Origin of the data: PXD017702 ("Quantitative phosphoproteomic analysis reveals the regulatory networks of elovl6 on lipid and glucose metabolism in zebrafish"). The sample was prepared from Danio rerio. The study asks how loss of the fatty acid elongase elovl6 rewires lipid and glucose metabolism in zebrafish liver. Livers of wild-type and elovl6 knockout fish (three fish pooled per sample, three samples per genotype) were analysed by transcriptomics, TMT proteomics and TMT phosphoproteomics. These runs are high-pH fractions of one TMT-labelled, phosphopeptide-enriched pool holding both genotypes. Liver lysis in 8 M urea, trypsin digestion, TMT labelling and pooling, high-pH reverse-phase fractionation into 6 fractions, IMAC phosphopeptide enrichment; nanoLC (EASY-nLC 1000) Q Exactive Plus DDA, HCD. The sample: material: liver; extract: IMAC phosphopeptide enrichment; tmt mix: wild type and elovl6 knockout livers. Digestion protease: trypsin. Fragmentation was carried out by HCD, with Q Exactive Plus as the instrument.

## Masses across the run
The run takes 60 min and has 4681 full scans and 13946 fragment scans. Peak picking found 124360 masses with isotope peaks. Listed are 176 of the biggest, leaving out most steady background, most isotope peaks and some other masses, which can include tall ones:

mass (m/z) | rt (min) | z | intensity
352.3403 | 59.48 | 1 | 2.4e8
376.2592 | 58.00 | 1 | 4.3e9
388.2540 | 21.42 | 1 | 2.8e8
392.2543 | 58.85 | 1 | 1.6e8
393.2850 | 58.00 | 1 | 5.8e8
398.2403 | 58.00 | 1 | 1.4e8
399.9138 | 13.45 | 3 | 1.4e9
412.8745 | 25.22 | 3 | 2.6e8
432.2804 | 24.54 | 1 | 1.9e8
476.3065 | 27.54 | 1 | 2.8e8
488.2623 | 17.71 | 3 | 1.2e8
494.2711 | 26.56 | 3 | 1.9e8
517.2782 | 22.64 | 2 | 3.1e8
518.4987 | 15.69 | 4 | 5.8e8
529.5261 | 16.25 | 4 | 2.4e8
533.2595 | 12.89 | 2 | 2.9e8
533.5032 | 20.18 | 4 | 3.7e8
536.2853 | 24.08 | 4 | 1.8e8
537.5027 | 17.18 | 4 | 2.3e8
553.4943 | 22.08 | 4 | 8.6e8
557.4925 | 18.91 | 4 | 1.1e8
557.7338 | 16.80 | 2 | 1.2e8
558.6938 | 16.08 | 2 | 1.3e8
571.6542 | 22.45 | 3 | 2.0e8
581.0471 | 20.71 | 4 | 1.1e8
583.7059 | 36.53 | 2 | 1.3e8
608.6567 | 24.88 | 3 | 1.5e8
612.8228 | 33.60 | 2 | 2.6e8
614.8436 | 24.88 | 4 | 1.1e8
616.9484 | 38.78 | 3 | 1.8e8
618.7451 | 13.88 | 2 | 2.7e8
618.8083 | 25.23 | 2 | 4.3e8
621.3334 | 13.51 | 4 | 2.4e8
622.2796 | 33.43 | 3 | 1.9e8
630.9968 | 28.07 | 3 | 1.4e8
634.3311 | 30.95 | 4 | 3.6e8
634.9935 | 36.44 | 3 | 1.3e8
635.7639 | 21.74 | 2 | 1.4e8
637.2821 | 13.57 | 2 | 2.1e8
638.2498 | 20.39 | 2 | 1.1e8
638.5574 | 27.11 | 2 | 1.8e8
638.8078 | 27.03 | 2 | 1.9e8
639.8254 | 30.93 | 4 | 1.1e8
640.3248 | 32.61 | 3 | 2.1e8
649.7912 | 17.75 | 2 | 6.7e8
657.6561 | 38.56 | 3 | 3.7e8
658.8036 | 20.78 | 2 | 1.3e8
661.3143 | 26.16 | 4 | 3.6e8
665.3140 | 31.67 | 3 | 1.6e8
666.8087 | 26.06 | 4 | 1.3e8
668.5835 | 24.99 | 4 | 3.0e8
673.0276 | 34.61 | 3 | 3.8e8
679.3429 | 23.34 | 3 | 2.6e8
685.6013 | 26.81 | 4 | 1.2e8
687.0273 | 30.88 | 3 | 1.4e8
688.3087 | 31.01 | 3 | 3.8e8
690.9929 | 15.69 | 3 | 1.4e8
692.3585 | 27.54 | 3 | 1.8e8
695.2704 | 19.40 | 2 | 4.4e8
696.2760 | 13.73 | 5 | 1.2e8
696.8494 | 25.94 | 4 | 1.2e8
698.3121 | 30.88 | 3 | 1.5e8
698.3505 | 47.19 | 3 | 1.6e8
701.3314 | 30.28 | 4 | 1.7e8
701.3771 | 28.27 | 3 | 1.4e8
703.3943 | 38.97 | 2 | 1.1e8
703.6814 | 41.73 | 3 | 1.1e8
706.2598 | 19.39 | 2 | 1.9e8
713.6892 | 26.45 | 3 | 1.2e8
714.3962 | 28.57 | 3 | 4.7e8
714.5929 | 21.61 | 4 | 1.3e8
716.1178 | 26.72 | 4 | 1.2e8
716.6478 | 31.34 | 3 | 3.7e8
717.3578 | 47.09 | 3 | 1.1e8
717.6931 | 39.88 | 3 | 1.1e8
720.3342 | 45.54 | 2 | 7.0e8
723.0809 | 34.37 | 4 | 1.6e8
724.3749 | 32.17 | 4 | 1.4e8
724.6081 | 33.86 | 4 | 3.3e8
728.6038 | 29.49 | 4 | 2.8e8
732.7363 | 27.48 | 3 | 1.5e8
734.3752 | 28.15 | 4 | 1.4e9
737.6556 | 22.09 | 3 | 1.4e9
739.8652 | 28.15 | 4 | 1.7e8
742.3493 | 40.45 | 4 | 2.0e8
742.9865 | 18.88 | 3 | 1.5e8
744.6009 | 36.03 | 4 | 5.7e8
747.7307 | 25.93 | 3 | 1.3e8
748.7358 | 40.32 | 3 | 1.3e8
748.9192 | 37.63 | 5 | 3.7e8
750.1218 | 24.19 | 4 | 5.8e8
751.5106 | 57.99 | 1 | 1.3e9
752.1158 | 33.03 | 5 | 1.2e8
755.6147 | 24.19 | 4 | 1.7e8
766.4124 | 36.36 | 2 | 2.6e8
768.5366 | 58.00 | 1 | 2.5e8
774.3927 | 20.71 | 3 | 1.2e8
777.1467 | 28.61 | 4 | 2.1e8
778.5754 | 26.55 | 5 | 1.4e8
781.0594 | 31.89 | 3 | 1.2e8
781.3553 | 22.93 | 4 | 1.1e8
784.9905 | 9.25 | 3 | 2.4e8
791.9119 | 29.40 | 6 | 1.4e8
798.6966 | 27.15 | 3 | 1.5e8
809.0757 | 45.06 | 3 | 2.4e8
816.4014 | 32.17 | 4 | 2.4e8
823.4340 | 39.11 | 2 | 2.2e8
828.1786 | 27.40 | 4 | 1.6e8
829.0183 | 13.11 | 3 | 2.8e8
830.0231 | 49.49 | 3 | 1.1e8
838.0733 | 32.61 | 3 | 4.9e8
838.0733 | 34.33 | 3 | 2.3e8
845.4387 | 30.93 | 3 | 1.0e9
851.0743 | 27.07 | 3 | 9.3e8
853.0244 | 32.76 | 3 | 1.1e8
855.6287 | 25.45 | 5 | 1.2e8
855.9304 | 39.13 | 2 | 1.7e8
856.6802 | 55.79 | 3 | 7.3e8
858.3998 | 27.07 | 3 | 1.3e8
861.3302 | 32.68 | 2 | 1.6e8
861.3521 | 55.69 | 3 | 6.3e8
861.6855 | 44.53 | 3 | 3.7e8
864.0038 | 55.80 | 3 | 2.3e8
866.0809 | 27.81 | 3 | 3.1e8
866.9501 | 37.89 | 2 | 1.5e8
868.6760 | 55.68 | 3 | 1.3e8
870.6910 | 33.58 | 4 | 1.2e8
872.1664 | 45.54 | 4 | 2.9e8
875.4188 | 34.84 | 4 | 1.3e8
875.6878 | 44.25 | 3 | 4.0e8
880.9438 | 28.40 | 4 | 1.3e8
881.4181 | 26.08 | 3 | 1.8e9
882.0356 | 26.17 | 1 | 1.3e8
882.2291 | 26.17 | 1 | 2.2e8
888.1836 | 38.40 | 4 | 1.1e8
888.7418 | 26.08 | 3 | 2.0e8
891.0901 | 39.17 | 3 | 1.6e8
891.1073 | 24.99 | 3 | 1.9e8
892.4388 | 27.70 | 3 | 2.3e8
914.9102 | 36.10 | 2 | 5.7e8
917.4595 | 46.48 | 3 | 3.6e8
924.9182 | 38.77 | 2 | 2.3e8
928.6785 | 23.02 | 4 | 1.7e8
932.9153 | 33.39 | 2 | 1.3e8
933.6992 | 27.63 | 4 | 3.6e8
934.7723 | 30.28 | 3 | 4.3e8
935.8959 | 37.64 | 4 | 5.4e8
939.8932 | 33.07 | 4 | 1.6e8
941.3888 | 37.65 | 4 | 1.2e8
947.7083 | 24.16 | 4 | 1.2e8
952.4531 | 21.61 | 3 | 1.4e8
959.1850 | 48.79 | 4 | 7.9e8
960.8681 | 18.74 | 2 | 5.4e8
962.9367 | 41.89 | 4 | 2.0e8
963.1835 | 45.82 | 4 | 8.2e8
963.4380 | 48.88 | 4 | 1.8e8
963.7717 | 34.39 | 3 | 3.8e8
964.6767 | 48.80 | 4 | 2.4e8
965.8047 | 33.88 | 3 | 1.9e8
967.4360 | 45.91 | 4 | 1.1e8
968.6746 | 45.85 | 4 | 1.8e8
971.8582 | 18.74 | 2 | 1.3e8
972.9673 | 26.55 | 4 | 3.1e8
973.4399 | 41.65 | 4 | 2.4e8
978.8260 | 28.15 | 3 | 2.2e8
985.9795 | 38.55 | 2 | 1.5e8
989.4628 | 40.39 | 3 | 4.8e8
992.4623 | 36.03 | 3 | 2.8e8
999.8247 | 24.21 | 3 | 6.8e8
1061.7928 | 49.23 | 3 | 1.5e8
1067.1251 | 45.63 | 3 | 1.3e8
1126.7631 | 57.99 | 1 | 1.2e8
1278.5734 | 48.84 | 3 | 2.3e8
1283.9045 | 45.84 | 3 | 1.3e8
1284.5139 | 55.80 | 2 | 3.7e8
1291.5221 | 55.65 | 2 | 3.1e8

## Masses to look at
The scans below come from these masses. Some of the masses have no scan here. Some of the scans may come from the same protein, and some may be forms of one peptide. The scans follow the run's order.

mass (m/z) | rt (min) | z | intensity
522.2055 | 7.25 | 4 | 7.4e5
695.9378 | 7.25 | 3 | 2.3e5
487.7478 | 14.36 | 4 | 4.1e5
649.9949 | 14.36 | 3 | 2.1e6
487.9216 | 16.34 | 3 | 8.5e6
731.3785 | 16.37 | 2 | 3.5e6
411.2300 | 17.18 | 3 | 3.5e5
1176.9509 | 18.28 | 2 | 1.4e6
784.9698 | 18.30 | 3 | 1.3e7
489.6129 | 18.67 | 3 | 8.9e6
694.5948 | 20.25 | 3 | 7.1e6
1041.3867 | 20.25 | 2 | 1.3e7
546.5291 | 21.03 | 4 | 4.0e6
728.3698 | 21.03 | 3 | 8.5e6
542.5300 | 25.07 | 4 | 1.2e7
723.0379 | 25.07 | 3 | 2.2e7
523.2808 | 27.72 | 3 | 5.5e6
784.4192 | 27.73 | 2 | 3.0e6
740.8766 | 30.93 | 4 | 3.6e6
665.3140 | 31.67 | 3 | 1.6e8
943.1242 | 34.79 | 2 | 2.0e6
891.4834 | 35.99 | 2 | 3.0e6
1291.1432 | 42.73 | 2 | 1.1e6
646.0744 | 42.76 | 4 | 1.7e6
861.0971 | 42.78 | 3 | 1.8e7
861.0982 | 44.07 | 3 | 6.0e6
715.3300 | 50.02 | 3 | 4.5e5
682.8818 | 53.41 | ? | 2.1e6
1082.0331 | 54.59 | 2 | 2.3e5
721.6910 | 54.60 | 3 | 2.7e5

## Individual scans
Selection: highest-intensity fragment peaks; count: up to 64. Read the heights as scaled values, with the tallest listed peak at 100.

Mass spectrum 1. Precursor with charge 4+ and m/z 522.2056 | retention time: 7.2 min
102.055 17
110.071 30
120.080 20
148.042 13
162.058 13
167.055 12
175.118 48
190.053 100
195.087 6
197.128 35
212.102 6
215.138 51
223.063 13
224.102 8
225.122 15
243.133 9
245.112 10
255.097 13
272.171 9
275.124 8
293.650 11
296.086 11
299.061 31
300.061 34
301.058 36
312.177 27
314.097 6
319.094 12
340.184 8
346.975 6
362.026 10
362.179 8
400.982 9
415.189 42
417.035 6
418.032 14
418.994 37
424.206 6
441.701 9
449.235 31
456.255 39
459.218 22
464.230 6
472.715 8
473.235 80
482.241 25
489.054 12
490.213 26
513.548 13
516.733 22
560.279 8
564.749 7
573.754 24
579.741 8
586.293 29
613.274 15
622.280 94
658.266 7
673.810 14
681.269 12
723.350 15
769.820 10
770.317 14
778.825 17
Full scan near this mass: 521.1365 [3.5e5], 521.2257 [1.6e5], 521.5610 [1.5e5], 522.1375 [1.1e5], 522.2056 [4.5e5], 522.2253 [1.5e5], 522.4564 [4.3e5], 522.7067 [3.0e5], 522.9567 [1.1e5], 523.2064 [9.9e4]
Best hit: (ac)-M(ox)EIES(ph)DPNDGHHHHHR
Confidence: near certain, 99%
From: ethanolamine kinase (zgc:158549, Q5BLF5)
Assignments: 102.055 immonium E | 110.071 immonium H | 162.058 a1+ | 175.118 y1+ | 190.053 b1+ | 195.087 GH internal | 212.102 PN internal | 215.138 EI-CO internal | 225.122 y3++ | 243.133 EI internal | 255.097 b2-CH4SO+ | 275.124 HH internal | 293.650 y4++ | 312.177 y2+ | 319.094 b2+ | 362.179 y5++ | 415.189 y10+++ | 449.235 y3+ | 459.218 y7++ | 516.733 y8++ | 564.749 y9-H2O++ | 573.754 y9++ | 586.293 y4+ | 613.274 y10-H2O++ | 622.280 y10++ | 658.266 PNDGHH internal | 723.350 y5+ | 778.825 y13-H3PO4++

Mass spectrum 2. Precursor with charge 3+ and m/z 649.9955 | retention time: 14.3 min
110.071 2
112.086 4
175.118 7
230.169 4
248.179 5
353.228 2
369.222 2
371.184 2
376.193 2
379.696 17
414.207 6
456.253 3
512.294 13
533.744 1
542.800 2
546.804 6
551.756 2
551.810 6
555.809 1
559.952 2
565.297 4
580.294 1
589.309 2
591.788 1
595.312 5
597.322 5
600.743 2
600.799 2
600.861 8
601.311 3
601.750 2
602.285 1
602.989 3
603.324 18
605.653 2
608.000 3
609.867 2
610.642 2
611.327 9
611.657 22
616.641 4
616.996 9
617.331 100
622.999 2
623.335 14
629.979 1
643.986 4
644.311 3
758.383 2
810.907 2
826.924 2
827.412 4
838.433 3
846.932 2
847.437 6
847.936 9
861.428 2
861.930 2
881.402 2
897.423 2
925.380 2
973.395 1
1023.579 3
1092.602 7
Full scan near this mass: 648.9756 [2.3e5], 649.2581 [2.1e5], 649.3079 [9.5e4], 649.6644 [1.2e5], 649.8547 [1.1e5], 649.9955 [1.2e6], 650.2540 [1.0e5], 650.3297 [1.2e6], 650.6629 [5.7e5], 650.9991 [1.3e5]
Best hit: (tmt)-SAYK(tmt)DS(ph)PRESNR
Confidence: very likely, 90%
From: U2 snRNP-associated SURP motif-containing protein (u2surp, E9QCG7)
Assignments: 112.086 immonium R-NH3 | 175.118 y1+ | 230.169 tag ion | 371.184 y6-NH3++ | 376.193 y3+ | 379.696 y6++ | 414.207 y7-H3PO4++ | 512.294 b5++ | 546.804 b6-H3PO4++ | 617.331 precursor-H3PO4+++ | 643.986 precursor-H2O+++ | 644.311 b7++ | 758.383 y6+ | 827.412 y7-H3PO4+ | 838.433 b11-H3PO4++ | 925.380 y7+ | 1023.579 b5+ | 1092.602 b6-H3PO4+

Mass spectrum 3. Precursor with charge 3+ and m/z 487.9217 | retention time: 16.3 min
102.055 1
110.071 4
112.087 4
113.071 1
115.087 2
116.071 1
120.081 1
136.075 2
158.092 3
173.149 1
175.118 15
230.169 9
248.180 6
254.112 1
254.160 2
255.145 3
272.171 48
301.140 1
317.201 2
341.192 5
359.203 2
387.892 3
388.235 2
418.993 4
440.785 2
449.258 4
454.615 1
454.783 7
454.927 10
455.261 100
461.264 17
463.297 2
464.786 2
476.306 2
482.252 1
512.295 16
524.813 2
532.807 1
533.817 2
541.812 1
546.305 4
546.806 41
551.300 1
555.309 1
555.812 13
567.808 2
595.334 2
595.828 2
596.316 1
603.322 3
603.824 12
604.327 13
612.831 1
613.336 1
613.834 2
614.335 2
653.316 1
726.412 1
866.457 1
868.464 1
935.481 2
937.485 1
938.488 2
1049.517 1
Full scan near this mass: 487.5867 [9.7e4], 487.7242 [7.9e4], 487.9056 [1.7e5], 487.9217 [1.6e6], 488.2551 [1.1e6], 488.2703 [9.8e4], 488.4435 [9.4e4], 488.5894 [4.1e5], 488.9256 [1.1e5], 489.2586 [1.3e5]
Best hit: (tmt)-SAYK(tmt)DS(ph)PR
Confidence: near certain, 99%
From: U2 snRNP-associated SURP motif-containing protein (u2surp, E9QCG7)
Assignments: 112.087 immonium R-NH3 | 136.075 immonium Y | 158.092 y1-NH3+ | 175.118 y1+ | 230.169 tag ion | 254.160 y2-H2O+ | 255.145 y2-NH3+ | 272.171 y2+ | 317.201 b1+ | 341.192 y3-H3PO4+ | 388.235 b2+ | 454.783 b4++ | 455.261 precursor-H3PO4+++ | 512.295 b5++ | 546.806 b6-H3PO4++ | 551.300 b3+ | 595.334 b7-H3PO4++

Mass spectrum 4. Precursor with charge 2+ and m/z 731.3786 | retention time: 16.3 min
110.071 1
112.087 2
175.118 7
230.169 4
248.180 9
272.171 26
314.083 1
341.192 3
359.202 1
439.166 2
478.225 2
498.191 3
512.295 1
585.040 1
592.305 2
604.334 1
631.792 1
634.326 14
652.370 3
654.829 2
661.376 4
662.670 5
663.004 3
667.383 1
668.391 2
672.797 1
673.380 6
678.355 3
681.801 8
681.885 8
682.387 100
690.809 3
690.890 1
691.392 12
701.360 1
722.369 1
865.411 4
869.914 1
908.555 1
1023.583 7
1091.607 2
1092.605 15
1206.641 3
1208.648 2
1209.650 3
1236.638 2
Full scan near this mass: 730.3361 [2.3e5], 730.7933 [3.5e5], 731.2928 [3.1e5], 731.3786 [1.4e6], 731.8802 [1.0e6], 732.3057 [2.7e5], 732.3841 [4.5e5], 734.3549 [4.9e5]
The same neutral mass as scan 3, at another charge and at about the same time. Recurring here: scan 3's b5++, y1+ and y2+.
Best hit: (tmt)-SAYK(tmt)DS(ph)PR
Confidence: near certain, 98%
From: U2 snRNP-associated SURP motif-containing protein (u2surp, E9QCG7)
Assignments: 112.087 immonium R-NH3 | 175.118 y1+ | 230.169 tag ion | 272.171 y2+ | 341.192 y3-H3PO4+ | 439.166 y3+ | 512.295 b5++ | 682.387 precursor-H3PO4++ | 722.369 precursor-H2O++ | 908.555 b4+ | 1023.583 b5+ | 1092.605 b6-H3PO4+

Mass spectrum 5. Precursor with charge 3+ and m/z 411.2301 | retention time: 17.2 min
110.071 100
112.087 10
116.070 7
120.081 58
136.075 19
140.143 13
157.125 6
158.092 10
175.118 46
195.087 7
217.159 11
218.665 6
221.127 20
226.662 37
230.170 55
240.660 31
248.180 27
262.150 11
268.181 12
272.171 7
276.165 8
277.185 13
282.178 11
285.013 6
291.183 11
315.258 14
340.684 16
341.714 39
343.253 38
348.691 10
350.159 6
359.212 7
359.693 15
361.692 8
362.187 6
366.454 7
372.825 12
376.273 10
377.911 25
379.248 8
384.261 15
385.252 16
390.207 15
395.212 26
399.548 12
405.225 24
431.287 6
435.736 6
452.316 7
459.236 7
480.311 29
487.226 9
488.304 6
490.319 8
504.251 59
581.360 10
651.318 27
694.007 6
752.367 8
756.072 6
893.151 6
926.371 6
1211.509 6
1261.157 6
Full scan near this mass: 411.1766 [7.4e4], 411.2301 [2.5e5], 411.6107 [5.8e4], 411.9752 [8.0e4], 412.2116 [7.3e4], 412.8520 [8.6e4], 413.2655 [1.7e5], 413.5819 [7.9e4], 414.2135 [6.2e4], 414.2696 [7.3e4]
Best hit: (tmt)-IHTFNQSR
Confidence: near certain, 99%
From: UTP--glucose-1-phosphate uridylyltransferase (ugp2a, B8JMZ1)
Assignments: 110.071 immonium H | 112.087 immonium R-NH3 | 120.081 immonium F | 158.092 y1-NH3+ | 175.118 y1+ | 230.170 tag ion | 240.660 b2++ | 262.150 y2+ | 282.178 b3-H2O++ | 291.183 b3++ | 315.258 a1+ | 343.253 b1+ | 390.207 y3+ | 405.225 precursor-H2O+++ | 452.316 a2+ | 480.311 b2+ | 487.226 y4-NH3+ | 504.251 y4+ | 581.360 b3+ | 651.318 y5+ | 752.367 y6+

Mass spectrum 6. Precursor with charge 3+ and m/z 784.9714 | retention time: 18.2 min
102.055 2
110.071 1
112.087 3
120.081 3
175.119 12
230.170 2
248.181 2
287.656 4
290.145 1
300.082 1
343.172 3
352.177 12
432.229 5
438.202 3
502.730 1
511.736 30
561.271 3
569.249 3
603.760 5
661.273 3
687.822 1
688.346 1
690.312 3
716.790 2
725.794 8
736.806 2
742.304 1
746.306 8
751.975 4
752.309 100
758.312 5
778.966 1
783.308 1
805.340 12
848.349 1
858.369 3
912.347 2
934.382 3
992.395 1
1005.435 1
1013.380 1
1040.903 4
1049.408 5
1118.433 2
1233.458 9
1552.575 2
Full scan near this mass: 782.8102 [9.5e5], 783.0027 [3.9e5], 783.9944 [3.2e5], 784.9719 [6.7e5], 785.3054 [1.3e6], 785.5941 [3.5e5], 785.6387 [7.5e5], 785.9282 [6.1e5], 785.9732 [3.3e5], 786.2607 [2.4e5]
Best hit: (tmt)-SDEEDEDS(ph)DFGDEQRDR
Confidence: near certain, 99%
From: Glycerol-3-phosphate acyltransferase 1, mitochondrial (gpam, E7F6M7)
Assignments: 102.055 immonium E | 112.087 immonium R-NH3 | 120.081 immonium F | 175.119 y1+ | 230.170 tag ion | 287.656 y4++ | 290.145 y2+ | 343.172 y5-H2O++ | 352.177 y5++ | 432.229 b2+ | 438.202 y7++ | 502.730 y8-H2O++ | 511.736 y8++ | 561.271 b3+ | 569.249 y9++ | 603.760 y10-H3PO4++ | 661.273 y11-H3PO4++ | 690.312 b4+ | 725.794 y12-H3PO4++ | 752.309 precursor-H3PO4+++ | 778.966 precursor-H2O+++ | 783.308 y13-H3PO4++ | 805.340 b5+ | 858.369 y7-NH3+ | 912.347 y15-H3PO4++ | 934.382 b6+ | 1005.435 y8-NH3+ | 1040.903 b16-H3PO4++ | 1049.408 b7+ | 1118.433 b8-H3PO4+ | 1233.458 b9-H3PO4+ | 1552.575 b12-H3PO4+

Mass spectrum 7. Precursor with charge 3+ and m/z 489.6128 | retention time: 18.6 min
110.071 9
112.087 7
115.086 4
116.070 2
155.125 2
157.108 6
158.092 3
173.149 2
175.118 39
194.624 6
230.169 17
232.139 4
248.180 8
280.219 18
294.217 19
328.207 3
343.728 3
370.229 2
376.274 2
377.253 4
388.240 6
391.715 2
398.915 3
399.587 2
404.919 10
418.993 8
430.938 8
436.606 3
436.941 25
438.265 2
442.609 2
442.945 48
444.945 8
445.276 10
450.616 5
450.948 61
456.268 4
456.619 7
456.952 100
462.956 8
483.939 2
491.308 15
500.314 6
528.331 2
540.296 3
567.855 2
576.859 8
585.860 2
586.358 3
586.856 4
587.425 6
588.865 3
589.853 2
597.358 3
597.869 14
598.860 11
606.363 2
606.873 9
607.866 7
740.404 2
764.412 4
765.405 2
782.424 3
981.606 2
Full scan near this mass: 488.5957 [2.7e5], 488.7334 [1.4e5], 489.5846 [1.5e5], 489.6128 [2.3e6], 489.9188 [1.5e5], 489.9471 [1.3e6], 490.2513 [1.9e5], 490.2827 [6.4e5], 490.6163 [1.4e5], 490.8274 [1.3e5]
Best hit: (tmt)-K(tmt)PS(ph)LDGRR
Confidence: near certain, 98%
From: Transcription elongation factor A protein 3 isoform X1 (tcea3, A0A8M2B4P3)
Assignments: 112.087 immonium R-NH3 | 157.108 y1-H2O+ | 158.092 y1-NH3+ | 175.118 y1+ | 194.624 y3++ | 230.169 tag ion | 294.217 b1++ | 370.229 y3-H2O+ | 377.253 b3-H3PO4++ | 388.240 y3+ | 391.715 y7-H3PO4++ | 456.952 precursor-H3PO4+++ | 483.939 precursor-NH3+++ | 491.308 b5-H3PO4++ | 540.296 b5++ | 587.425 b1+ | 597.869 b7-H3PO4++ | 782.424 y7-H3PO4+ | 981.606 b5-H3PO4+

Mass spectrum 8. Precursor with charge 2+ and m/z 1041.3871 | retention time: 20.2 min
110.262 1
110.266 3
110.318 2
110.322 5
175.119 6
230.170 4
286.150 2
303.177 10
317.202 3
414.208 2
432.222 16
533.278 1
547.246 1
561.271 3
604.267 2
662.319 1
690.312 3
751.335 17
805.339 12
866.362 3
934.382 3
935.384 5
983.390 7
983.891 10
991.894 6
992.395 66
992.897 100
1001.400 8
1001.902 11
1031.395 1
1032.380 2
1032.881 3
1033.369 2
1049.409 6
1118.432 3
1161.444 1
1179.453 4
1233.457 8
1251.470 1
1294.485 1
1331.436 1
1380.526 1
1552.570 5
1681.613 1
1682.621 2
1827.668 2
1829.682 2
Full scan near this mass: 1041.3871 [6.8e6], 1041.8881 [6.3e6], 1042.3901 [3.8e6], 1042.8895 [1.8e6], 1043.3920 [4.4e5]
Relative to scan 6, the neutral mass is about 271.13 Da lighter. Recurring here: that scan's b3+, b4+, b5+, b6+, b7+ and y1+.
Best hit: (tmt)-SDEEDEDS(ph)DFGDEQR
Confidence: near certain, 99%
From: Glycerol-3-phosphate acyltransferase 1, mitochondrial (gpam, E7F6M7)
Assignments: 175.119 y1+ | 230.170 tag ion | 286.150 y2-NH3+ | 303.177 y2+ | 317.202 b1+ | 414.208 y3-H2O+ | 533.278 a3+ | 547.246 y4+ | 561.271 b3+ | 604.267 y5+ | 662.319 a4+ | 690.312 b4+ | 751.335 y6+ | 805.339 b5+ | 866.362 y7+ | 934.382 b6+ | 935.384 y8-H3PO4+ | 992.395 precursor-H3PO4++ | 992.897 precursor-H3PO4++ 13C | 1031.395 b7-H2O+ | 1032.380 precursor-H2O++ | 1032.881 precursor-H2O++ 13C | 1033.369 y8+ | 1049.409 b7+ | 1118.432 b8-H3PO4+ | 1179.453 y10-H3PO4+ | 1233.457 b9-H3PO4+ | 1294.485 y11-H3PO4+ | 1331.436 b9+ | 1380.526 b10-H3PO4+ | 1552.570 b12-H3PO4+ | 1681.613 b13-H3PO4+ | 1682.621 b13-H3PO4+ 13C

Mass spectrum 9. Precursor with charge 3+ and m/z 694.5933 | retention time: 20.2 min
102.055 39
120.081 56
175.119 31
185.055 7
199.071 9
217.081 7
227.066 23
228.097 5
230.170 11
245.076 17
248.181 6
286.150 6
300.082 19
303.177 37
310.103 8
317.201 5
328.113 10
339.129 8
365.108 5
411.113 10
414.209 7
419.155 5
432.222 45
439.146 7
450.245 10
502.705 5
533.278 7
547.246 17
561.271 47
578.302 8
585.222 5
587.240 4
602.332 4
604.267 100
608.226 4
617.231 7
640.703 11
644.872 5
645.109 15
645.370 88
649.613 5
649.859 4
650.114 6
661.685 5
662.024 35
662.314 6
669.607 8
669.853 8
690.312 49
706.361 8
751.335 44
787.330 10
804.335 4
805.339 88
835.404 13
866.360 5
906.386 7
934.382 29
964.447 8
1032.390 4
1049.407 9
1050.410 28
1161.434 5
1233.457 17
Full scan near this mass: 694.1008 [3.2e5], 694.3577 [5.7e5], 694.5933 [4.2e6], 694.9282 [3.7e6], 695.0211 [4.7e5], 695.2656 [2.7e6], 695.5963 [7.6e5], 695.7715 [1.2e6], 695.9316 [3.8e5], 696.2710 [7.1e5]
The same neutral mass as scan 8, at another charge and at about the same time. Shared peaks include that scan's b6+, b7+, y1+, y2+, y4+, y5+, y6+ and y7+.
Best hit: (tmt)-SDEEDEDS(ph)DFGDEQR
Confidence: near certain, 99%
From: Glycerol-3-phosphate acyltransferase 1, mitochondrial (gpam, E7F6M7)
Assignments: 102.055 immonium E | 120.081 immonium F | 175.119 y1+ | 217.081 DE-CO internal | 227.066 DE-H2O internal | 230.170 tag ion | 245.076 DE internal | 286.150 y2-NH3+ | 303.177 y2+ | 317.201 b1+ | 414.209 y3-H2O+ | 533.278 a3+ | 547.246 y4+ | 561.271 b3+ | 587.240 y5-NH3+ | 604.267 y5+ | 662.314 a4+ | 690.312 b4+ | 751.335 y6+ | 787.330 b5-H2O+ | 805.339 b5+ | 866.360 y7+ | 906.386 a6+ | 934.382 b6+ | 1049.407 b7+ | 1050.410 y9-H3PO4+ | 1233.457 b9-H3PO4+

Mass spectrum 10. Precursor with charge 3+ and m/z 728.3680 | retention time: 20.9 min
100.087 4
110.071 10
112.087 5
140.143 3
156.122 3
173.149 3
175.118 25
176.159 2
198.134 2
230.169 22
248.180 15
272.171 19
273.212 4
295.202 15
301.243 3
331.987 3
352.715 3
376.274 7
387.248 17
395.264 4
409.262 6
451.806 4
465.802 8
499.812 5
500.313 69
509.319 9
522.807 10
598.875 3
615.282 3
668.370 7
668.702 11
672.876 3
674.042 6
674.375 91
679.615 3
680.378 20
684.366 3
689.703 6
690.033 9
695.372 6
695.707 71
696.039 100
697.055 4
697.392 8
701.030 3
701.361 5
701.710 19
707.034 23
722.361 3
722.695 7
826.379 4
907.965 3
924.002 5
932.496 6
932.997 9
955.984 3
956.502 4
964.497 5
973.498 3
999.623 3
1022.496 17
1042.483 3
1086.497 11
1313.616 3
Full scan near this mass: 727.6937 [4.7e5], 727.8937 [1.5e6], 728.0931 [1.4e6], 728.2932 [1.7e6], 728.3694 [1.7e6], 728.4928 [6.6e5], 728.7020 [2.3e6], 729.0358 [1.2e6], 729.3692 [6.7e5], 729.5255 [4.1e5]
Best hit: (tmt)-TEK(tmt)LS(ph)PVQM(ox)HTSDR
Confidence: very likely, 90%
From: Carbohydrate-responsive element-binding protein-like (mlxipl, A0A0R5P9V6)
Assignments: 110.071 immonium H | 112.087 immonium R-NH3 | 175.118 y1+ | 230.169 tag ion | 409.262 b3++ | 465.802 b4++ | 500.313 b5-H3PO4++ | 615.282 y5+ | 695.707 precursor-H3PO4+++ | 696.039 precursor-H3PO4+++ 13C | 707.034 precursor-CH4SO+++ | 722.361 precursor-H2O+++ | 722.695 precursor-NH3+++ | 826.379 y7-CH4SO+ | 999.623 b5-H3PO4+ | 1022.496 y9-CH4SO+ | 1086.497 y9+

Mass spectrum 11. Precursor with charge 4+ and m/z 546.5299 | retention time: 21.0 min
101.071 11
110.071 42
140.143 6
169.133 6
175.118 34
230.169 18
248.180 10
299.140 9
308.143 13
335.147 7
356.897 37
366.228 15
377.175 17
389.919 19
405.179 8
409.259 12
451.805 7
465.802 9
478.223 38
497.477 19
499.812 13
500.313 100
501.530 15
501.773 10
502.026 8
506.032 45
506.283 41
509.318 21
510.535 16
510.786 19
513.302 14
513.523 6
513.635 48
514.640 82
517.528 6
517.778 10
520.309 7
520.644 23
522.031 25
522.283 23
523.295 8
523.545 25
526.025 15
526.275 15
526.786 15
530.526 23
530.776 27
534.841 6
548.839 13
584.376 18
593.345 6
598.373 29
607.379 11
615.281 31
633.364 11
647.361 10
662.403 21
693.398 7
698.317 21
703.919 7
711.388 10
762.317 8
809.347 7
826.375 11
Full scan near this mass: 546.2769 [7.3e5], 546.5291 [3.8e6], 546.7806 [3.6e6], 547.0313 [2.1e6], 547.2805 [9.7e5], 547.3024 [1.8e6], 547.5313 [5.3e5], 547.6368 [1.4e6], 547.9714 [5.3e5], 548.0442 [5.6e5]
The same neutral mass as scan 10, in a different charge state and at about the same time. Recurring here: scan 10's b3++, b4++, y1+ and y5+.
Best hit: (tmt)-TEK(tmt)LS(ph)PVQM(ox)HTSDR
Confidence: near certain, 99%
From: Carbohydrate-responsive element-binding protein-like (mlxipl, A0A0R5P9V6)
Assignments: 101.071 immonium Q | 110.071 immonium H | 175.118 y1+ | 230.169 tag ion | 299.140 y5-H2O++ | 308.143 y5++ | 377.175 y3+ | 409.259 b3++ | 465.802 b4++ | 478.223 y4+ | 500.313 b5-H3PO4++ | 522.031 precursor-H3PO4++++ | 522.283 precursor-H3PO4++++ 13C | 530.526 precursor-CH4SO++++ | 530.776 precursor-CH4SO++++ 13C | 548.839 b6-H3PO4++ | 598.373 b7-H3PO4++ | 615.281 y5+ | 647.361 b7++ | 662.403 b8-H3PO4++ | 698.317 y6-CH4SO+ | 711.388 b8++ | 762.317 y6+ | 826.375 y7-CH4SO+

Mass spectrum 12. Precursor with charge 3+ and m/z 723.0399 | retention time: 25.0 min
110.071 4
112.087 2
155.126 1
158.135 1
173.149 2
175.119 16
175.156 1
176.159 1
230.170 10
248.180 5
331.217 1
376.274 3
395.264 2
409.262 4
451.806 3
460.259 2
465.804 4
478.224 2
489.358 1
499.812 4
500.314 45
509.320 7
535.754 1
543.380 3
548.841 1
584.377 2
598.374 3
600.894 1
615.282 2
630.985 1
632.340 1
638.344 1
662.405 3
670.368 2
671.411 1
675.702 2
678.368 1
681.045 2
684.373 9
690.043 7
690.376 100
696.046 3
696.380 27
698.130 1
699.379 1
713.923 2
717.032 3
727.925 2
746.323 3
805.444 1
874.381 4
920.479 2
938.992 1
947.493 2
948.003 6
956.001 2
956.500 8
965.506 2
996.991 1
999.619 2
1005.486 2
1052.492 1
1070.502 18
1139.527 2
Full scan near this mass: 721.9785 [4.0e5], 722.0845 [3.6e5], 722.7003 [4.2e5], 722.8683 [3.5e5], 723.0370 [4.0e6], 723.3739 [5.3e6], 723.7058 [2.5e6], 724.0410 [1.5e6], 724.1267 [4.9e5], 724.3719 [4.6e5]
Relative to scan 10, this peptide measures about 15.98 Da lighter. The peaks in common include that scan's b3++, b4++, y1+ and y5+. Shifted by that mass: that scan's y9+ to 1070.502.
Best hit: (tmt)-TEK(tmt)LS(ph)PVQMHTSDR
Confidence: near certain, 99%
From: Carbohydrate-responsive element-binding protein-like (mlxipl, A0A0R5P9V6)
Assignments: 110.071 immonium H | 112.087 immonium R-NH3 | 175.119 y1+ | 230.170 tag ion | 331.217 b1+ | 409.262 b3++ | 460.259 b2+ | 465.804 b4++ | 478.224 y4+ | 500.314 b5-H3PO4++ | 535.754 y9++ | 548.841 b6-H3PO4++ | 598.374 b7-H3PO4++ | 615.282 y5+ | 638.344 K(tmt)LS(ph) internal | 662.405 b8-H3PO4++ | 690.376 precursor-H3PO4+++ | 717.032 precursor-H2O+++ | 727.925 b9-H3PO4++ | 746.323 y6+ | 874.381 y7+ | 948.003 b13-H3PO4++ | 996.991 b13++ | 999.619 b5-H3PO4+ | 1052.492 y9-H2O+ | 1070.502 y9+ | 1139.527 y10-H3PO4+

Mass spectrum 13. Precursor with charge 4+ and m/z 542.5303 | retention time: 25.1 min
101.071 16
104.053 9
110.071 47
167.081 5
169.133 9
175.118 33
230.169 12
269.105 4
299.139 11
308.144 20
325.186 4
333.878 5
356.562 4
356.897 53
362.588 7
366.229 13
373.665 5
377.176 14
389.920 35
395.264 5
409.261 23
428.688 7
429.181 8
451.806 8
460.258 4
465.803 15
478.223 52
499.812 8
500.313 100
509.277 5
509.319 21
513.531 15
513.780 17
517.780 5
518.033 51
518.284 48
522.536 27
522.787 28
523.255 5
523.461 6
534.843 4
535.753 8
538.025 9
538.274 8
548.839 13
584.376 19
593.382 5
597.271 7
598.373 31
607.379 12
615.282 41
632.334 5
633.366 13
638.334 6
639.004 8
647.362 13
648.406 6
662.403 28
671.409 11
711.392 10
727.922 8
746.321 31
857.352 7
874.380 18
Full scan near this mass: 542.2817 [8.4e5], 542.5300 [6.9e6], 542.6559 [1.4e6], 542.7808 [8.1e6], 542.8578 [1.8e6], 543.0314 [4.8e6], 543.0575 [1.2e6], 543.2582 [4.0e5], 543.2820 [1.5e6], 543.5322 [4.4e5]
Same neutral mass as scan 12, in a different charge state and at about the same time. Shared peaks include that scan's b3++, b4++, y1+, y4+, y5+, y6+, y7+ and y9++.
Best hit: (tmt)-TEK(tmt)LS(ph)PVQMHTSDR
Confidence: near certain, 99%
From: Carbohydrate-responsive element-binding protein-like (mlxipl, A0A0R5P9V6)
Assignments: 101.071 immonium Q | 104.053 immonium M | 110.071 immonium H | 175.118 y1+ | 230.169 tag ion | 269.105 MH internal | 299.139 y5-H2O++ | 308.144 y5++ | 325.186 PVQ internal | 373.665 y6++ | 377.176 y3+ | 409.261 b3++ | 428.688 y7-H2O++ | 429.181 y7-NH3++ | 460.258 b2+ | 465.803 b4++ | 478.223 y4+ | 500.313 b5-H3PO4++ | 518.033 precursor-H3PO4++++ | 518.284 precursor-H3PO4++++ 13C | 535.753 y9++ | 538.025 precursor-H2O++++ | 538.274 precursor-NH3++++ | 548.839 b6-H3PO4++ | 597.271 y5-H2O+ | 598.373 b7-H3PO4++ | 615.282 y5+ | 647.362 b7++ | 662.403 b8-H3PO4++ | 711.392 b8++ | 727.922 b9-H3PO4++ | 746.321 y6+ | 857.352 y7-NH3+ | 874.380 y7+

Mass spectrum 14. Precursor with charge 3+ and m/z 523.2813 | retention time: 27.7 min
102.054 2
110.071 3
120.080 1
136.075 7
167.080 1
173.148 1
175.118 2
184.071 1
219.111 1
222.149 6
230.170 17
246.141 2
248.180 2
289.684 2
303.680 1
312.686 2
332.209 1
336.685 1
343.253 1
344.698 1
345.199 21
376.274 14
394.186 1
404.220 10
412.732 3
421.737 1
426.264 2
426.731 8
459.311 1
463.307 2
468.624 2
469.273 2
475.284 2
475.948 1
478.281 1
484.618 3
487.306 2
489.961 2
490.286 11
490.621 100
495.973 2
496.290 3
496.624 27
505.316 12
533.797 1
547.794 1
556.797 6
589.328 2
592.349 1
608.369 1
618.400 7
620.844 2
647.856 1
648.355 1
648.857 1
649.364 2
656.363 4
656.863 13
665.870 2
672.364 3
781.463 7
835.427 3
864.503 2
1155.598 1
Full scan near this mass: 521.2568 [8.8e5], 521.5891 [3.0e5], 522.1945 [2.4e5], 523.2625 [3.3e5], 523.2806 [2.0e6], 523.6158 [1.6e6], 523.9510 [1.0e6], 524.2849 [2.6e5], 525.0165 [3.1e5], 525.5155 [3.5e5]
Best hit: (tmt)-GRYT(ph)YLEK(tmt)
Confidence: near certain, 99%
From: Ubiquitin carboxyl-terminal hydrolase 7 (usp7, F1QUS9)
Assignments: 102.054 immonium E | 136.075 immonium Y | 222.149 b2++ | 230.170 tag ion | 303.680 b3++ | 345.199 b4-H3PO4++ | 376.274 y1+ | 394.186 b4++ | 426.264 b2-NH3+ | 426.731 b5-H3PO4++ | 487.306 y2-H2O+ | 490.621 precursor-H3PO4+++ | 505.316 y2+ | 547.794 b7-H3PO4++ | 589.328 b3-NH3+ | 618.400 y3+ | 781.463 y4+ | 864.503 y5-H3PO4+

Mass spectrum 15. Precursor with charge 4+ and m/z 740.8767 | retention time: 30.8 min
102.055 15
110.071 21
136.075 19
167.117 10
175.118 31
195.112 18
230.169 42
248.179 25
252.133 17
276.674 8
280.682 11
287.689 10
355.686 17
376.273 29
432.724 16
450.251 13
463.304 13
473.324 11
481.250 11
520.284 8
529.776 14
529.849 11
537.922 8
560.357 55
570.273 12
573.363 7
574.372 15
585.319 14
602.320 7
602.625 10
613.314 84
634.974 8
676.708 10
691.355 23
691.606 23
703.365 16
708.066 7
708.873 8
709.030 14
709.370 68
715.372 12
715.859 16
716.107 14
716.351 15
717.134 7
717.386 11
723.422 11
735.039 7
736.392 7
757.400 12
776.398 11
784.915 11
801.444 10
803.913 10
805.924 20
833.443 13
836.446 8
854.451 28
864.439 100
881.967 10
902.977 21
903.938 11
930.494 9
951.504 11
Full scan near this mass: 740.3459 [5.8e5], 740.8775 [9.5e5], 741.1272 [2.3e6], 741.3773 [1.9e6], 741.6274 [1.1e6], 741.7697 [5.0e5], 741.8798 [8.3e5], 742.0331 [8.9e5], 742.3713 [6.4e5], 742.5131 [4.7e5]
Best hit: (tmt)-YGYPPGPPPPPPPPPPRRS(ph)PYPDR
Confidence: very likely, 90%
From: RNA-binding motif protein 4.3 (rbm4.3, Q6NXC1)
Assignments: 136.075 immonium Y | 175.118 y1+ | 230.169 tag ion | 252.133 PPG internal | 450.251 b2+ | 537.922 y13+++ | 570.273 y14+++ | 585.319 a3+ | 602.625 y15+++ | 613.314 b3+ | 634.974 y16+++ | 708.873 y12-H3PO4++ | 757.400 y13-H3PO4++ | 805.924 y14-H3PO4++ | 836.446 a6+ | 854.451 y15-H3PO4++ | 864.439 b6+ | 902.977 y16-H3PO4++ | 951.504 y17-H3PO4++

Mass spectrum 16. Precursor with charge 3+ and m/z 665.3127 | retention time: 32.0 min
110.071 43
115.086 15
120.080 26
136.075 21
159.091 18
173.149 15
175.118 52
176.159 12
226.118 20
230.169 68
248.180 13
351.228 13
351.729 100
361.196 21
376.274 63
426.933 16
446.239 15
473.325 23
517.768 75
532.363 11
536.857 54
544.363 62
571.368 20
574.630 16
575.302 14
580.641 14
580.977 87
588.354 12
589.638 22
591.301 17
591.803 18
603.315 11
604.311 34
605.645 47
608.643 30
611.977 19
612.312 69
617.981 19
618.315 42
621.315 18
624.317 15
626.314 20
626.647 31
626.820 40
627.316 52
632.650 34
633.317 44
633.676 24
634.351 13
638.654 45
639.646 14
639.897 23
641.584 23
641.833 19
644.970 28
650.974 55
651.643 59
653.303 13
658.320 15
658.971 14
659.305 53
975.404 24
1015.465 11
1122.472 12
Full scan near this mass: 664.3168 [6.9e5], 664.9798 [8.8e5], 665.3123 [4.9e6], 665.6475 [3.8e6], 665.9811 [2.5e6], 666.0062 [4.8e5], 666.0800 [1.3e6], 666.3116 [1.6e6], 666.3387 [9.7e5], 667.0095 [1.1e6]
Best hit: no peptide assigned

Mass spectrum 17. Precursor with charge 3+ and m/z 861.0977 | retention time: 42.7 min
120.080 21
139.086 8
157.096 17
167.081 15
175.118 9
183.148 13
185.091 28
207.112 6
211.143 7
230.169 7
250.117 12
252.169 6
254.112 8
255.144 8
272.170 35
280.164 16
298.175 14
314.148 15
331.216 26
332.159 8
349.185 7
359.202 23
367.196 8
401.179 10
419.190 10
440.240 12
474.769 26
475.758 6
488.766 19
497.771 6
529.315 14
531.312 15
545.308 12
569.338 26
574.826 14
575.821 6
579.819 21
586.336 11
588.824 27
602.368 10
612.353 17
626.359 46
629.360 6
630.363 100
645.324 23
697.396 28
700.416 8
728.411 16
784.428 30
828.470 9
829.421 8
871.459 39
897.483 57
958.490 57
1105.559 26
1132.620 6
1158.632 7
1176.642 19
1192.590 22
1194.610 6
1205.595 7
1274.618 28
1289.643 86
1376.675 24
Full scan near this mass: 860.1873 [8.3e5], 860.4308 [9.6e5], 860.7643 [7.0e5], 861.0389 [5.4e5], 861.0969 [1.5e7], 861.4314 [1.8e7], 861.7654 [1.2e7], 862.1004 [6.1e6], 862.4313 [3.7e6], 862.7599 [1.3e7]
Best hit: (tmt)-TPTTPTS(ph)PLSPSFSSSAGPLSPR
Confidence: very likely, 95%
From: Transcription elongation factor A protein 3 isoform X1 (tcea3, A0A8M2B4P3)
Assignments: 120.080 immonium F | 157.096 SP-CO internal | 167.081 SP-H2O internal | 175.118 y1+ | 183.148 PL-CO internal | 185.091 SP internal | 211.143 PL internal | 230.169 tag ion | 255.144 y2-NH3+ | 272.170 y2+ | 280.164 PLS-H2O internal | 298.175 PLS internal | 314.148 PSF-H2O internal | 331.216 b1+ | 332.159 PSF internal | 359.202 y3+ | 419.190 SPSF internal | 529.315 b3+ | 569.338 y5+ | 602.368 a4+ | 612.353 b4-H2O+ | 626.359 y6+ | 630.363 b4+ | 645.324 y13++ | 697.396 y7+ | 784.428 y8+ | 828.470 b6+ | 871.459 y9+ | 897.483 b7-H3PO4+ | 958.490 y10+ | 1105.559 y11+ | 1192.590 y12+ | 1205.595 b9+ | 1274.618 b10-H2O+ | 1289.643 y13+ | 1376.675 y14+

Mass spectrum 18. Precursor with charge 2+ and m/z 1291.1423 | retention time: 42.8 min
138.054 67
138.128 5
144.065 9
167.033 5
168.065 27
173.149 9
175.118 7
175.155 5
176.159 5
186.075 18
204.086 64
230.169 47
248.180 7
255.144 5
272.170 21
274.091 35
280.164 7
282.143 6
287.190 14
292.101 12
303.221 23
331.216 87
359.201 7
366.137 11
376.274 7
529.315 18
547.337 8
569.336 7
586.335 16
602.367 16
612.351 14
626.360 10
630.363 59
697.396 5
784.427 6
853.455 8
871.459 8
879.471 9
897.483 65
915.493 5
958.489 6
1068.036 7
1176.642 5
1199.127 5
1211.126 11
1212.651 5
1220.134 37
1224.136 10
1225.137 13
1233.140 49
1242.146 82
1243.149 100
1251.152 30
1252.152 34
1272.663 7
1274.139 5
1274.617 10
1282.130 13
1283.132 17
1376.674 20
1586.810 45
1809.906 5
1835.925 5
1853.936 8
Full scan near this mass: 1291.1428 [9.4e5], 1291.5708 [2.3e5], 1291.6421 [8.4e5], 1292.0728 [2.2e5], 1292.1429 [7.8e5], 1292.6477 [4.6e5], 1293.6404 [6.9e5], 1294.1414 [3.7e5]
The same neutral mass as scan 17, in a different charge state and at about the same time. Recurring here: that scan's y3+, y5+, y6+, y7+, y8+, y9+, y10+ and y14+.
Best hit: (tmt)-TPTTPTS(ph)PLSPSFSSSAGPLSPR
Confidence: very likely, 85%
Alternative assignments: (tmt)-TPTTPT(ph)SPLSPSFSSSAGPLSPR (long shot, 15%)
Localization is not certain.
From: Transcription elongation factor A protein 3 isoform X1 (tcea3, A0A8M2B4P3)
Assignments for the first candidate: 175.118 y1+ | 230.169 tag ion | 255.144 y2-NH3+ | 272.170 y2+ | 303.221 a1+ | 331.216 b1+ | 359.201 y3+ | 529.315 b3+ | 569.336 y5+ | 602.367 a4+ | 612.351 b4-H2O+ | 626.360 y6+ | 630.363 b4+ | 697.396 y7+ | 784.427 y8+ | 853.455 y9-H2O+ | 871.459 y9+ | 897.483 b7-H3PO4+ | 958.489 y10+ | 1242.146 precursor-H3PO4++ | 1274.617 b10-H2O+ | 1282.130 precursor-H2O++ | 1376.674 y14+ | 1586.810 y16+ | 1853.936 y19-H3PO4+

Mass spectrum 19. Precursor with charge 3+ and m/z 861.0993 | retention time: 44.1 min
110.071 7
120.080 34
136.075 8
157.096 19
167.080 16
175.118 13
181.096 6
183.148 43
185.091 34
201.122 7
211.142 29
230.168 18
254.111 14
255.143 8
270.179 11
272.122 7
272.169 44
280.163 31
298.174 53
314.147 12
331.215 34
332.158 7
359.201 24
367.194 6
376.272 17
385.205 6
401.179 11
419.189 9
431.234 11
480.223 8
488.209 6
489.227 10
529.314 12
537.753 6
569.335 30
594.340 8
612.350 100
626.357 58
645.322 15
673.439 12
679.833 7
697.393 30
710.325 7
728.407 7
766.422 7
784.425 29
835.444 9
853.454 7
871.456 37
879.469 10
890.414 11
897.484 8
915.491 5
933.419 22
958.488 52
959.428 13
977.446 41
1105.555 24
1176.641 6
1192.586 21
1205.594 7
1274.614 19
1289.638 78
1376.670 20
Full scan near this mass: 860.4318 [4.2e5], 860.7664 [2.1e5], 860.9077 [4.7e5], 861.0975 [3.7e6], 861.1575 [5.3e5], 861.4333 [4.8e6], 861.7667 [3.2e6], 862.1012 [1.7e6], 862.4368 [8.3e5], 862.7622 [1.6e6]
Same precursor as scan 17. A modification may sit on another residue here, which would move the fragments between the two sites. Recurring here: scan 17's y8+, y9+, y10+, y11+, y12+, y13+, y13++ and y14+.
Best hit: (tmt)-TPTT(ph)PTSPLSPSFSSSAGPLSPR
Confidence: very likely, 95%
From: Transcription elongation factor A protein 3 isoform X1 (tcea3, A0A8M2B4P3)
Assignments: 120.080 immonium F | 157.096 SP-CO internal | 167.080 SP-H2O internal | 175.118 y1+ | 183.148 PL-CO internal | 185.091 SP internal | 201.122 LS internal | 211.142 PL internal | 230.168 tag ion | 254.111 SPS-H2O internal | 255.143 y2-NH3+ | 272.122 SPS internal | 272.169 y2+ | 280.163 SPL-H2O internal | 298.174 SPL internal | 314.147 PSF-H2O internal | 331.215 b1+ | 332.158 PSF internal | 359.201 y3+ | 385.205 SPLS internal | 419.189 SPSF internal | 529.314 b3+ | 569.335 y5+ | 612.350 b4-H3PO4+ | 626.357 y6+ | 645.322 y13++ | 679.833 y14-H2O++ | 697.393 y7+ | 710.325 b4+ | 766.422 y8-H2O+ | 784.425 y8+ | 871.456 y9+ | 890.414 b6-H2O+ | 897.484 b7-H3PO4+ | 958.488 y10+ | 977.446 b7-H2O+ | 1105.555 y11+ | 1192.586 y12+ | 1205.594 b9+ | 1274.614 b10-H2O+ | 1289.638 y13+ | 1376.670 y14+

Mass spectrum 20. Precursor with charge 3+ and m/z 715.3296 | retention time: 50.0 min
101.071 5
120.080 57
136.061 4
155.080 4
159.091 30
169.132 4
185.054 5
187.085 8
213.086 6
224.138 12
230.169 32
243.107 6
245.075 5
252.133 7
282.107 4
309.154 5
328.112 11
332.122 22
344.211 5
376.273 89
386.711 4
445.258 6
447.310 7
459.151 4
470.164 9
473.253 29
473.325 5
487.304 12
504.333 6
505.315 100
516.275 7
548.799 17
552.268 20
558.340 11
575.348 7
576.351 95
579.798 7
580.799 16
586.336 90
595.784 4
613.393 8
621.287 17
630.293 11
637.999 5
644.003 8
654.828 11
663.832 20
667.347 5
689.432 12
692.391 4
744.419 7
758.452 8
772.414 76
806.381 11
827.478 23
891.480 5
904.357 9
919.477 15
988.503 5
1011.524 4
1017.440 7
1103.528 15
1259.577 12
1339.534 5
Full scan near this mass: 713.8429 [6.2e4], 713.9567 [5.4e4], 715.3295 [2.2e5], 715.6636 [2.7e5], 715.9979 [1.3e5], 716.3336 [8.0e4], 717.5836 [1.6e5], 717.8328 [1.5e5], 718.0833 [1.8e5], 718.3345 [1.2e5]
Best hit: (tmt)-NELWFS(ph)DSS(ph)LAEK(tmt)
Confidence: very likely, 90%
Alternative assignments: (tmt)-NELWFS(ph)DS(ph)SLAEK(tmt) (long shot, 5%); (tmt)-NELWFSDS(ph)S(ph)LAEK(tmt) (long shot, 5%)
Localization is not certain.
From: Signal-induced proliferation-associated 1-like 2 (sipa1l2, A0A2R8QKB1)
Assignments for the first candidate: 120.080 immonium F | 159.091 immonium W | 230.169 tag ion | 344.211 b1+ | 376.273 y1+ | 445.258 a2+ | 473.253 b2+ | 487.304 y2-H2O+ | 505.315 y2+ | 558.340 a3+ | 576.351 y3+ | 586.336 b3+ | 689.432 y4+ | 744.419 a4+ | 758.452 y5-H3PO4+ | 772.414 b4+ | 919.477 b5+ | 988.503 b6-H3PO4+ | 1103.528 b7-H3PO4+

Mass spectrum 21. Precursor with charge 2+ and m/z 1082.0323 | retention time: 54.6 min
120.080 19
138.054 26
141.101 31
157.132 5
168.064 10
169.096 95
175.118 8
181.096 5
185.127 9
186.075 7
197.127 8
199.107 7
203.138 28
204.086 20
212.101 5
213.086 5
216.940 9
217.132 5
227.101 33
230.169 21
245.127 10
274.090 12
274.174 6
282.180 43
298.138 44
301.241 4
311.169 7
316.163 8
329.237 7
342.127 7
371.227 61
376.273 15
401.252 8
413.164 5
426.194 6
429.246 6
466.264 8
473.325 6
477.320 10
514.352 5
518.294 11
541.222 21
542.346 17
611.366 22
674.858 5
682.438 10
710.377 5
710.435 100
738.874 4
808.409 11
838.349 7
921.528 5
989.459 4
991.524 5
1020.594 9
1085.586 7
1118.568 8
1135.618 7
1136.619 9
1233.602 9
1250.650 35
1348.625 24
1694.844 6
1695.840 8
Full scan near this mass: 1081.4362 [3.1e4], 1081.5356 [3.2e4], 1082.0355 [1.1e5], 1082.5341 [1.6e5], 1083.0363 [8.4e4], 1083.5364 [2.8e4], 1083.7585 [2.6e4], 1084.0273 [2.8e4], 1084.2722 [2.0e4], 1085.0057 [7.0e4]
Best hit: (tmt)-VGGVS(ph)VPNVDDPEAFPALA
Confidence: near certain, 99%
From: SERPINE1 mRNA-binding protein 1 isoform X1 (serbp1a, F1Q5Q3)
Assignments: 120.080 immonium F | 185.127 y2-H2O+ | 203.138 y2+ | 230.169 tag ion | 274.174 y3+ | 282.180 PAL internal | 298.138 PEA internal | 301.241 a1+ | 311.169 VPN internal | 316.163 AFP internal | 329.237 b1+ | 342.127 DPE internal | 371.227 y4+ | 413.164 DPEA internal | 426.194 PNVD internal | 429.246 FPAL internal | 514.352 a4+ | 518.294 y5+ | 541.222 PNVDD internal | 542.346 b4+ | 611.366 b5-H3PO4+ | 710.435 b6-H3PO4+ | 808.409 b6+ | 921.528 b8-H3PO4+ | 1020.594 b9-H3PO4+ | 1118.568 b9+ | 1135.618 b10-H3PO4+ | 1136.619 b10-H3PO4+ 13C | 1233.602 b10+ | 1250.650 b11-H3PO4+ | 1348.625 b11+ | 1694.844 b15-H3PO4+ | 1695.840 b15-H3PO4+ 13C

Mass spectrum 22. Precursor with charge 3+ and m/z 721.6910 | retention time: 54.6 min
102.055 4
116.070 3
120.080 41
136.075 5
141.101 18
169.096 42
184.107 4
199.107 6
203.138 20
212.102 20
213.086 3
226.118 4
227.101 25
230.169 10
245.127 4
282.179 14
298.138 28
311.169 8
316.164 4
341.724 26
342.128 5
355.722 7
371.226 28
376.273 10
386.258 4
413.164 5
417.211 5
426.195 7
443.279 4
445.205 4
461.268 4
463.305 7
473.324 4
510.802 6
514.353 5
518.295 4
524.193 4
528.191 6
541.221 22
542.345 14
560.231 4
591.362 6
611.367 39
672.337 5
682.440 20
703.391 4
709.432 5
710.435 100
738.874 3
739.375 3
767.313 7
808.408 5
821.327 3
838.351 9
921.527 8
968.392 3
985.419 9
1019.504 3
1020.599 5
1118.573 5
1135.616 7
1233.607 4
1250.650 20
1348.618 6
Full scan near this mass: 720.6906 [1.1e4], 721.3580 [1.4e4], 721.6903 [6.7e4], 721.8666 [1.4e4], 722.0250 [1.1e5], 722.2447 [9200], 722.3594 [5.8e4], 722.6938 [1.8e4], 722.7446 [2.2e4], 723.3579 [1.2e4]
Same neutral mass as scan 21, in a different charge state and at about the same time. Shared peaks include scan 21's b4+, b6+, b9+, b10+, b11+, y2+, y4+ and y5+.
Best hit: (tmt)-VGGVS(ph)VPNVDDPEAFPALA
Confidence: near certain, 99%
From: SERPINE1 mRNA-binding protein 1 isoform X1 (serbp1a, F1Q5Q3)
Assignments: 102.055 immonium E | 120.080 immonium F | 141.101 PA-CO internal | 169.096 PA internal | 184.107 PN-CO internal | 199.107 PE-CO internal | 203.138 y2+ | 212.102 PN internal | 213.086 DP internal | 227.101 PE internal | 230.169 tag ion | 245.127 FP internal | 282.179 PAL internal | 298.138 PEA internal | 311.169 VPN internal | 316.164 AFP internal | 342.128 DPE internal | 371.226 y4+ | 386.258 b2+ | 413.164 DPEA internal | 426.195 PNVD internal | 443.279 b3+ | 445.205 PEAF internal | 514.353 a4+ | 518.295 y5+ | 541.221 PNVDD internal | 542.345 b4+ | 611.367 b5-H3PO4+ | 710.435 b6-H3PO4+ | 808.408 b6+ | 921.527 b8-H3PO4+ | 1019.504 b8+ | 1020.599 b9-H3PO4+ | 1118.573 b9+ | 1135.616 b10-H3PO4+ | 1233.607 b10+ | 1250.650 b11-H3PO4+ | 1348.618 b11+

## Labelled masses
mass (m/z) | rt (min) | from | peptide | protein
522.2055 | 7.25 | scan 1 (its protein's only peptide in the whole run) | (ac)-M(ox)EIES(ph)DPNDGHHHHHR | ethanolamine kinase (Q5BLF5) (rests on one peptide)
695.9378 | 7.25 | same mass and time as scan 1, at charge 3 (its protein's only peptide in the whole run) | (ac)-M(ox)EIES(ph)DPNDGHHHHHR | ethanolamine kinase (Q5BLF5) (rests on one peptide)
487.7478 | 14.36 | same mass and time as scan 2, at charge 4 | (tmt)-SAYK(tmt)DS(ph)PRESNR | u2surp
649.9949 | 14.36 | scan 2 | (tmt)-SAYK(tmt)DS(ph)PRESNR | u2surp
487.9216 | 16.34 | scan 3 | (tmt)-SAYK(tmt)DS(ph)PR | u2surp
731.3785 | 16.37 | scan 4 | (tmt)-SAYK(tmt)DS(ph)PR | u2surp
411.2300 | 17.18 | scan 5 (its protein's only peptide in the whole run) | (tmt)-IHTFNQSR | ugp2a (rests on one peptide)
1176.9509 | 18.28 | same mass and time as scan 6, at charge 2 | (tmt)-SDEEDEDS(ph)DFGDEQRDR | gpam
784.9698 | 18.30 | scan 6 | (tmt)-SDEEDEDS(ph)DFGDEQRDR | gpam
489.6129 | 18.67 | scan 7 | (tmt)-K(tmt)PS(ph)LDGRR | tcea3
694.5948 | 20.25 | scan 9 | (tmt)-SDEEDEDS(ph)DFGDEQR | gpam
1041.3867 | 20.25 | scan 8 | (tmt)-SDEEDEDS(ph)DFGDEQR | gpam
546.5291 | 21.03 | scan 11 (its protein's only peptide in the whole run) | (tmt)-TEK(tmt)LS(ph)PVQM(ox)HTSDR | mlxipl (rests on one peptide)
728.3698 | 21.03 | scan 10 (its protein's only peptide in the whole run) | (tmt)-TEK(tmt)LS(ph)PVQM(ox)HTSDR | mlxipl (rests on one peptide)
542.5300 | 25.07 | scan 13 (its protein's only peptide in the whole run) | (tmt)-TEK(tmt)LS(ph)PVQMHTSDR | mlxipl (rests on one peptide)
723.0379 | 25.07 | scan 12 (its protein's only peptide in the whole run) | (tmt)-TEK(tmt)LS(ph)PVQMHTSDR | mlxipl (rests on one peptide)
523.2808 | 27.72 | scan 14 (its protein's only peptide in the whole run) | (tmt)-GRYT(ph)YLEK(tmt) | usp7 (rests on one peptide)
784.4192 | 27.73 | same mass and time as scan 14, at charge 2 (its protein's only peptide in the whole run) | (tmt)-GRYT(ph)YLEK(tmt) | usp7 (rests on one peptide)
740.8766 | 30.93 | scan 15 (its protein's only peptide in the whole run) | (tmt)-YGYPPGPPPPPPPPPPRRS(ph)PYPDR | rbm4.3 (rests on one peptide)
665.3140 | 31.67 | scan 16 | not assigned | -
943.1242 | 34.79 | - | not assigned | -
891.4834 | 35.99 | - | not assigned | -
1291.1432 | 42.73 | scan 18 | (tmt)-TPTTPTS(ph)PLSPSFSSSAGPLSPR (site uncertain) | tcea3
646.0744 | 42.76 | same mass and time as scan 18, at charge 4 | (tmt)-TPTTPTS(ph)PLSPSFSSSAGPLSPR (site uncertain) | tcea3
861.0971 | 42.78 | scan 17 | (tmt)-TPTTPTS(ph)PLSPSFSSSAGPLSPR | tcea3
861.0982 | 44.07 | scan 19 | (tmt)-TPTT(ph)PTSPLSPSFSSSAGPLSPR | tcea3
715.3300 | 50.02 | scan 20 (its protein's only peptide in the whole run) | (tmt)-NELWFS(ph)DSS(ph)LAEK(tmt) (site uncertain) | sipa1l2 (rests on one peptide)
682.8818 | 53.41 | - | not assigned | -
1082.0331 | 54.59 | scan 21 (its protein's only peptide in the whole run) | (tmt)-VGGVS(ph)VPNVDDPEAFPALA | serbp1a (rests on one peptide)
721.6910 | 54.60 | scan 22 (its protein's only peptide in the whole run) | (tmt)-VGGVS(ph)VPNVDDPEAFPALA | serbp1a (rests on one peptide)

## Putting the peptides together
- Scans 2, 3 and 4: 2 peptides of U2 snRNP-associated SURP motif-containing protein (u2surp, E9QCG7). These scans cover residues 907-918 of its 968 residues.
- Scans 6, 8 and 9: 2 peptides of Glycerol-3-phosphate acyltransferase 1, mitochondrial (gpam, E7F6M7). These scans cover residues 686-702 of its 826 residues.
- Scans 7, 17, 18 and 19: 2 peptides of Transcription elongation factor A protein 3 isoform X1 (tcea3, A0A8M2B4P3). These scans cover residues 531-538 and 593-615 of its 783 residues.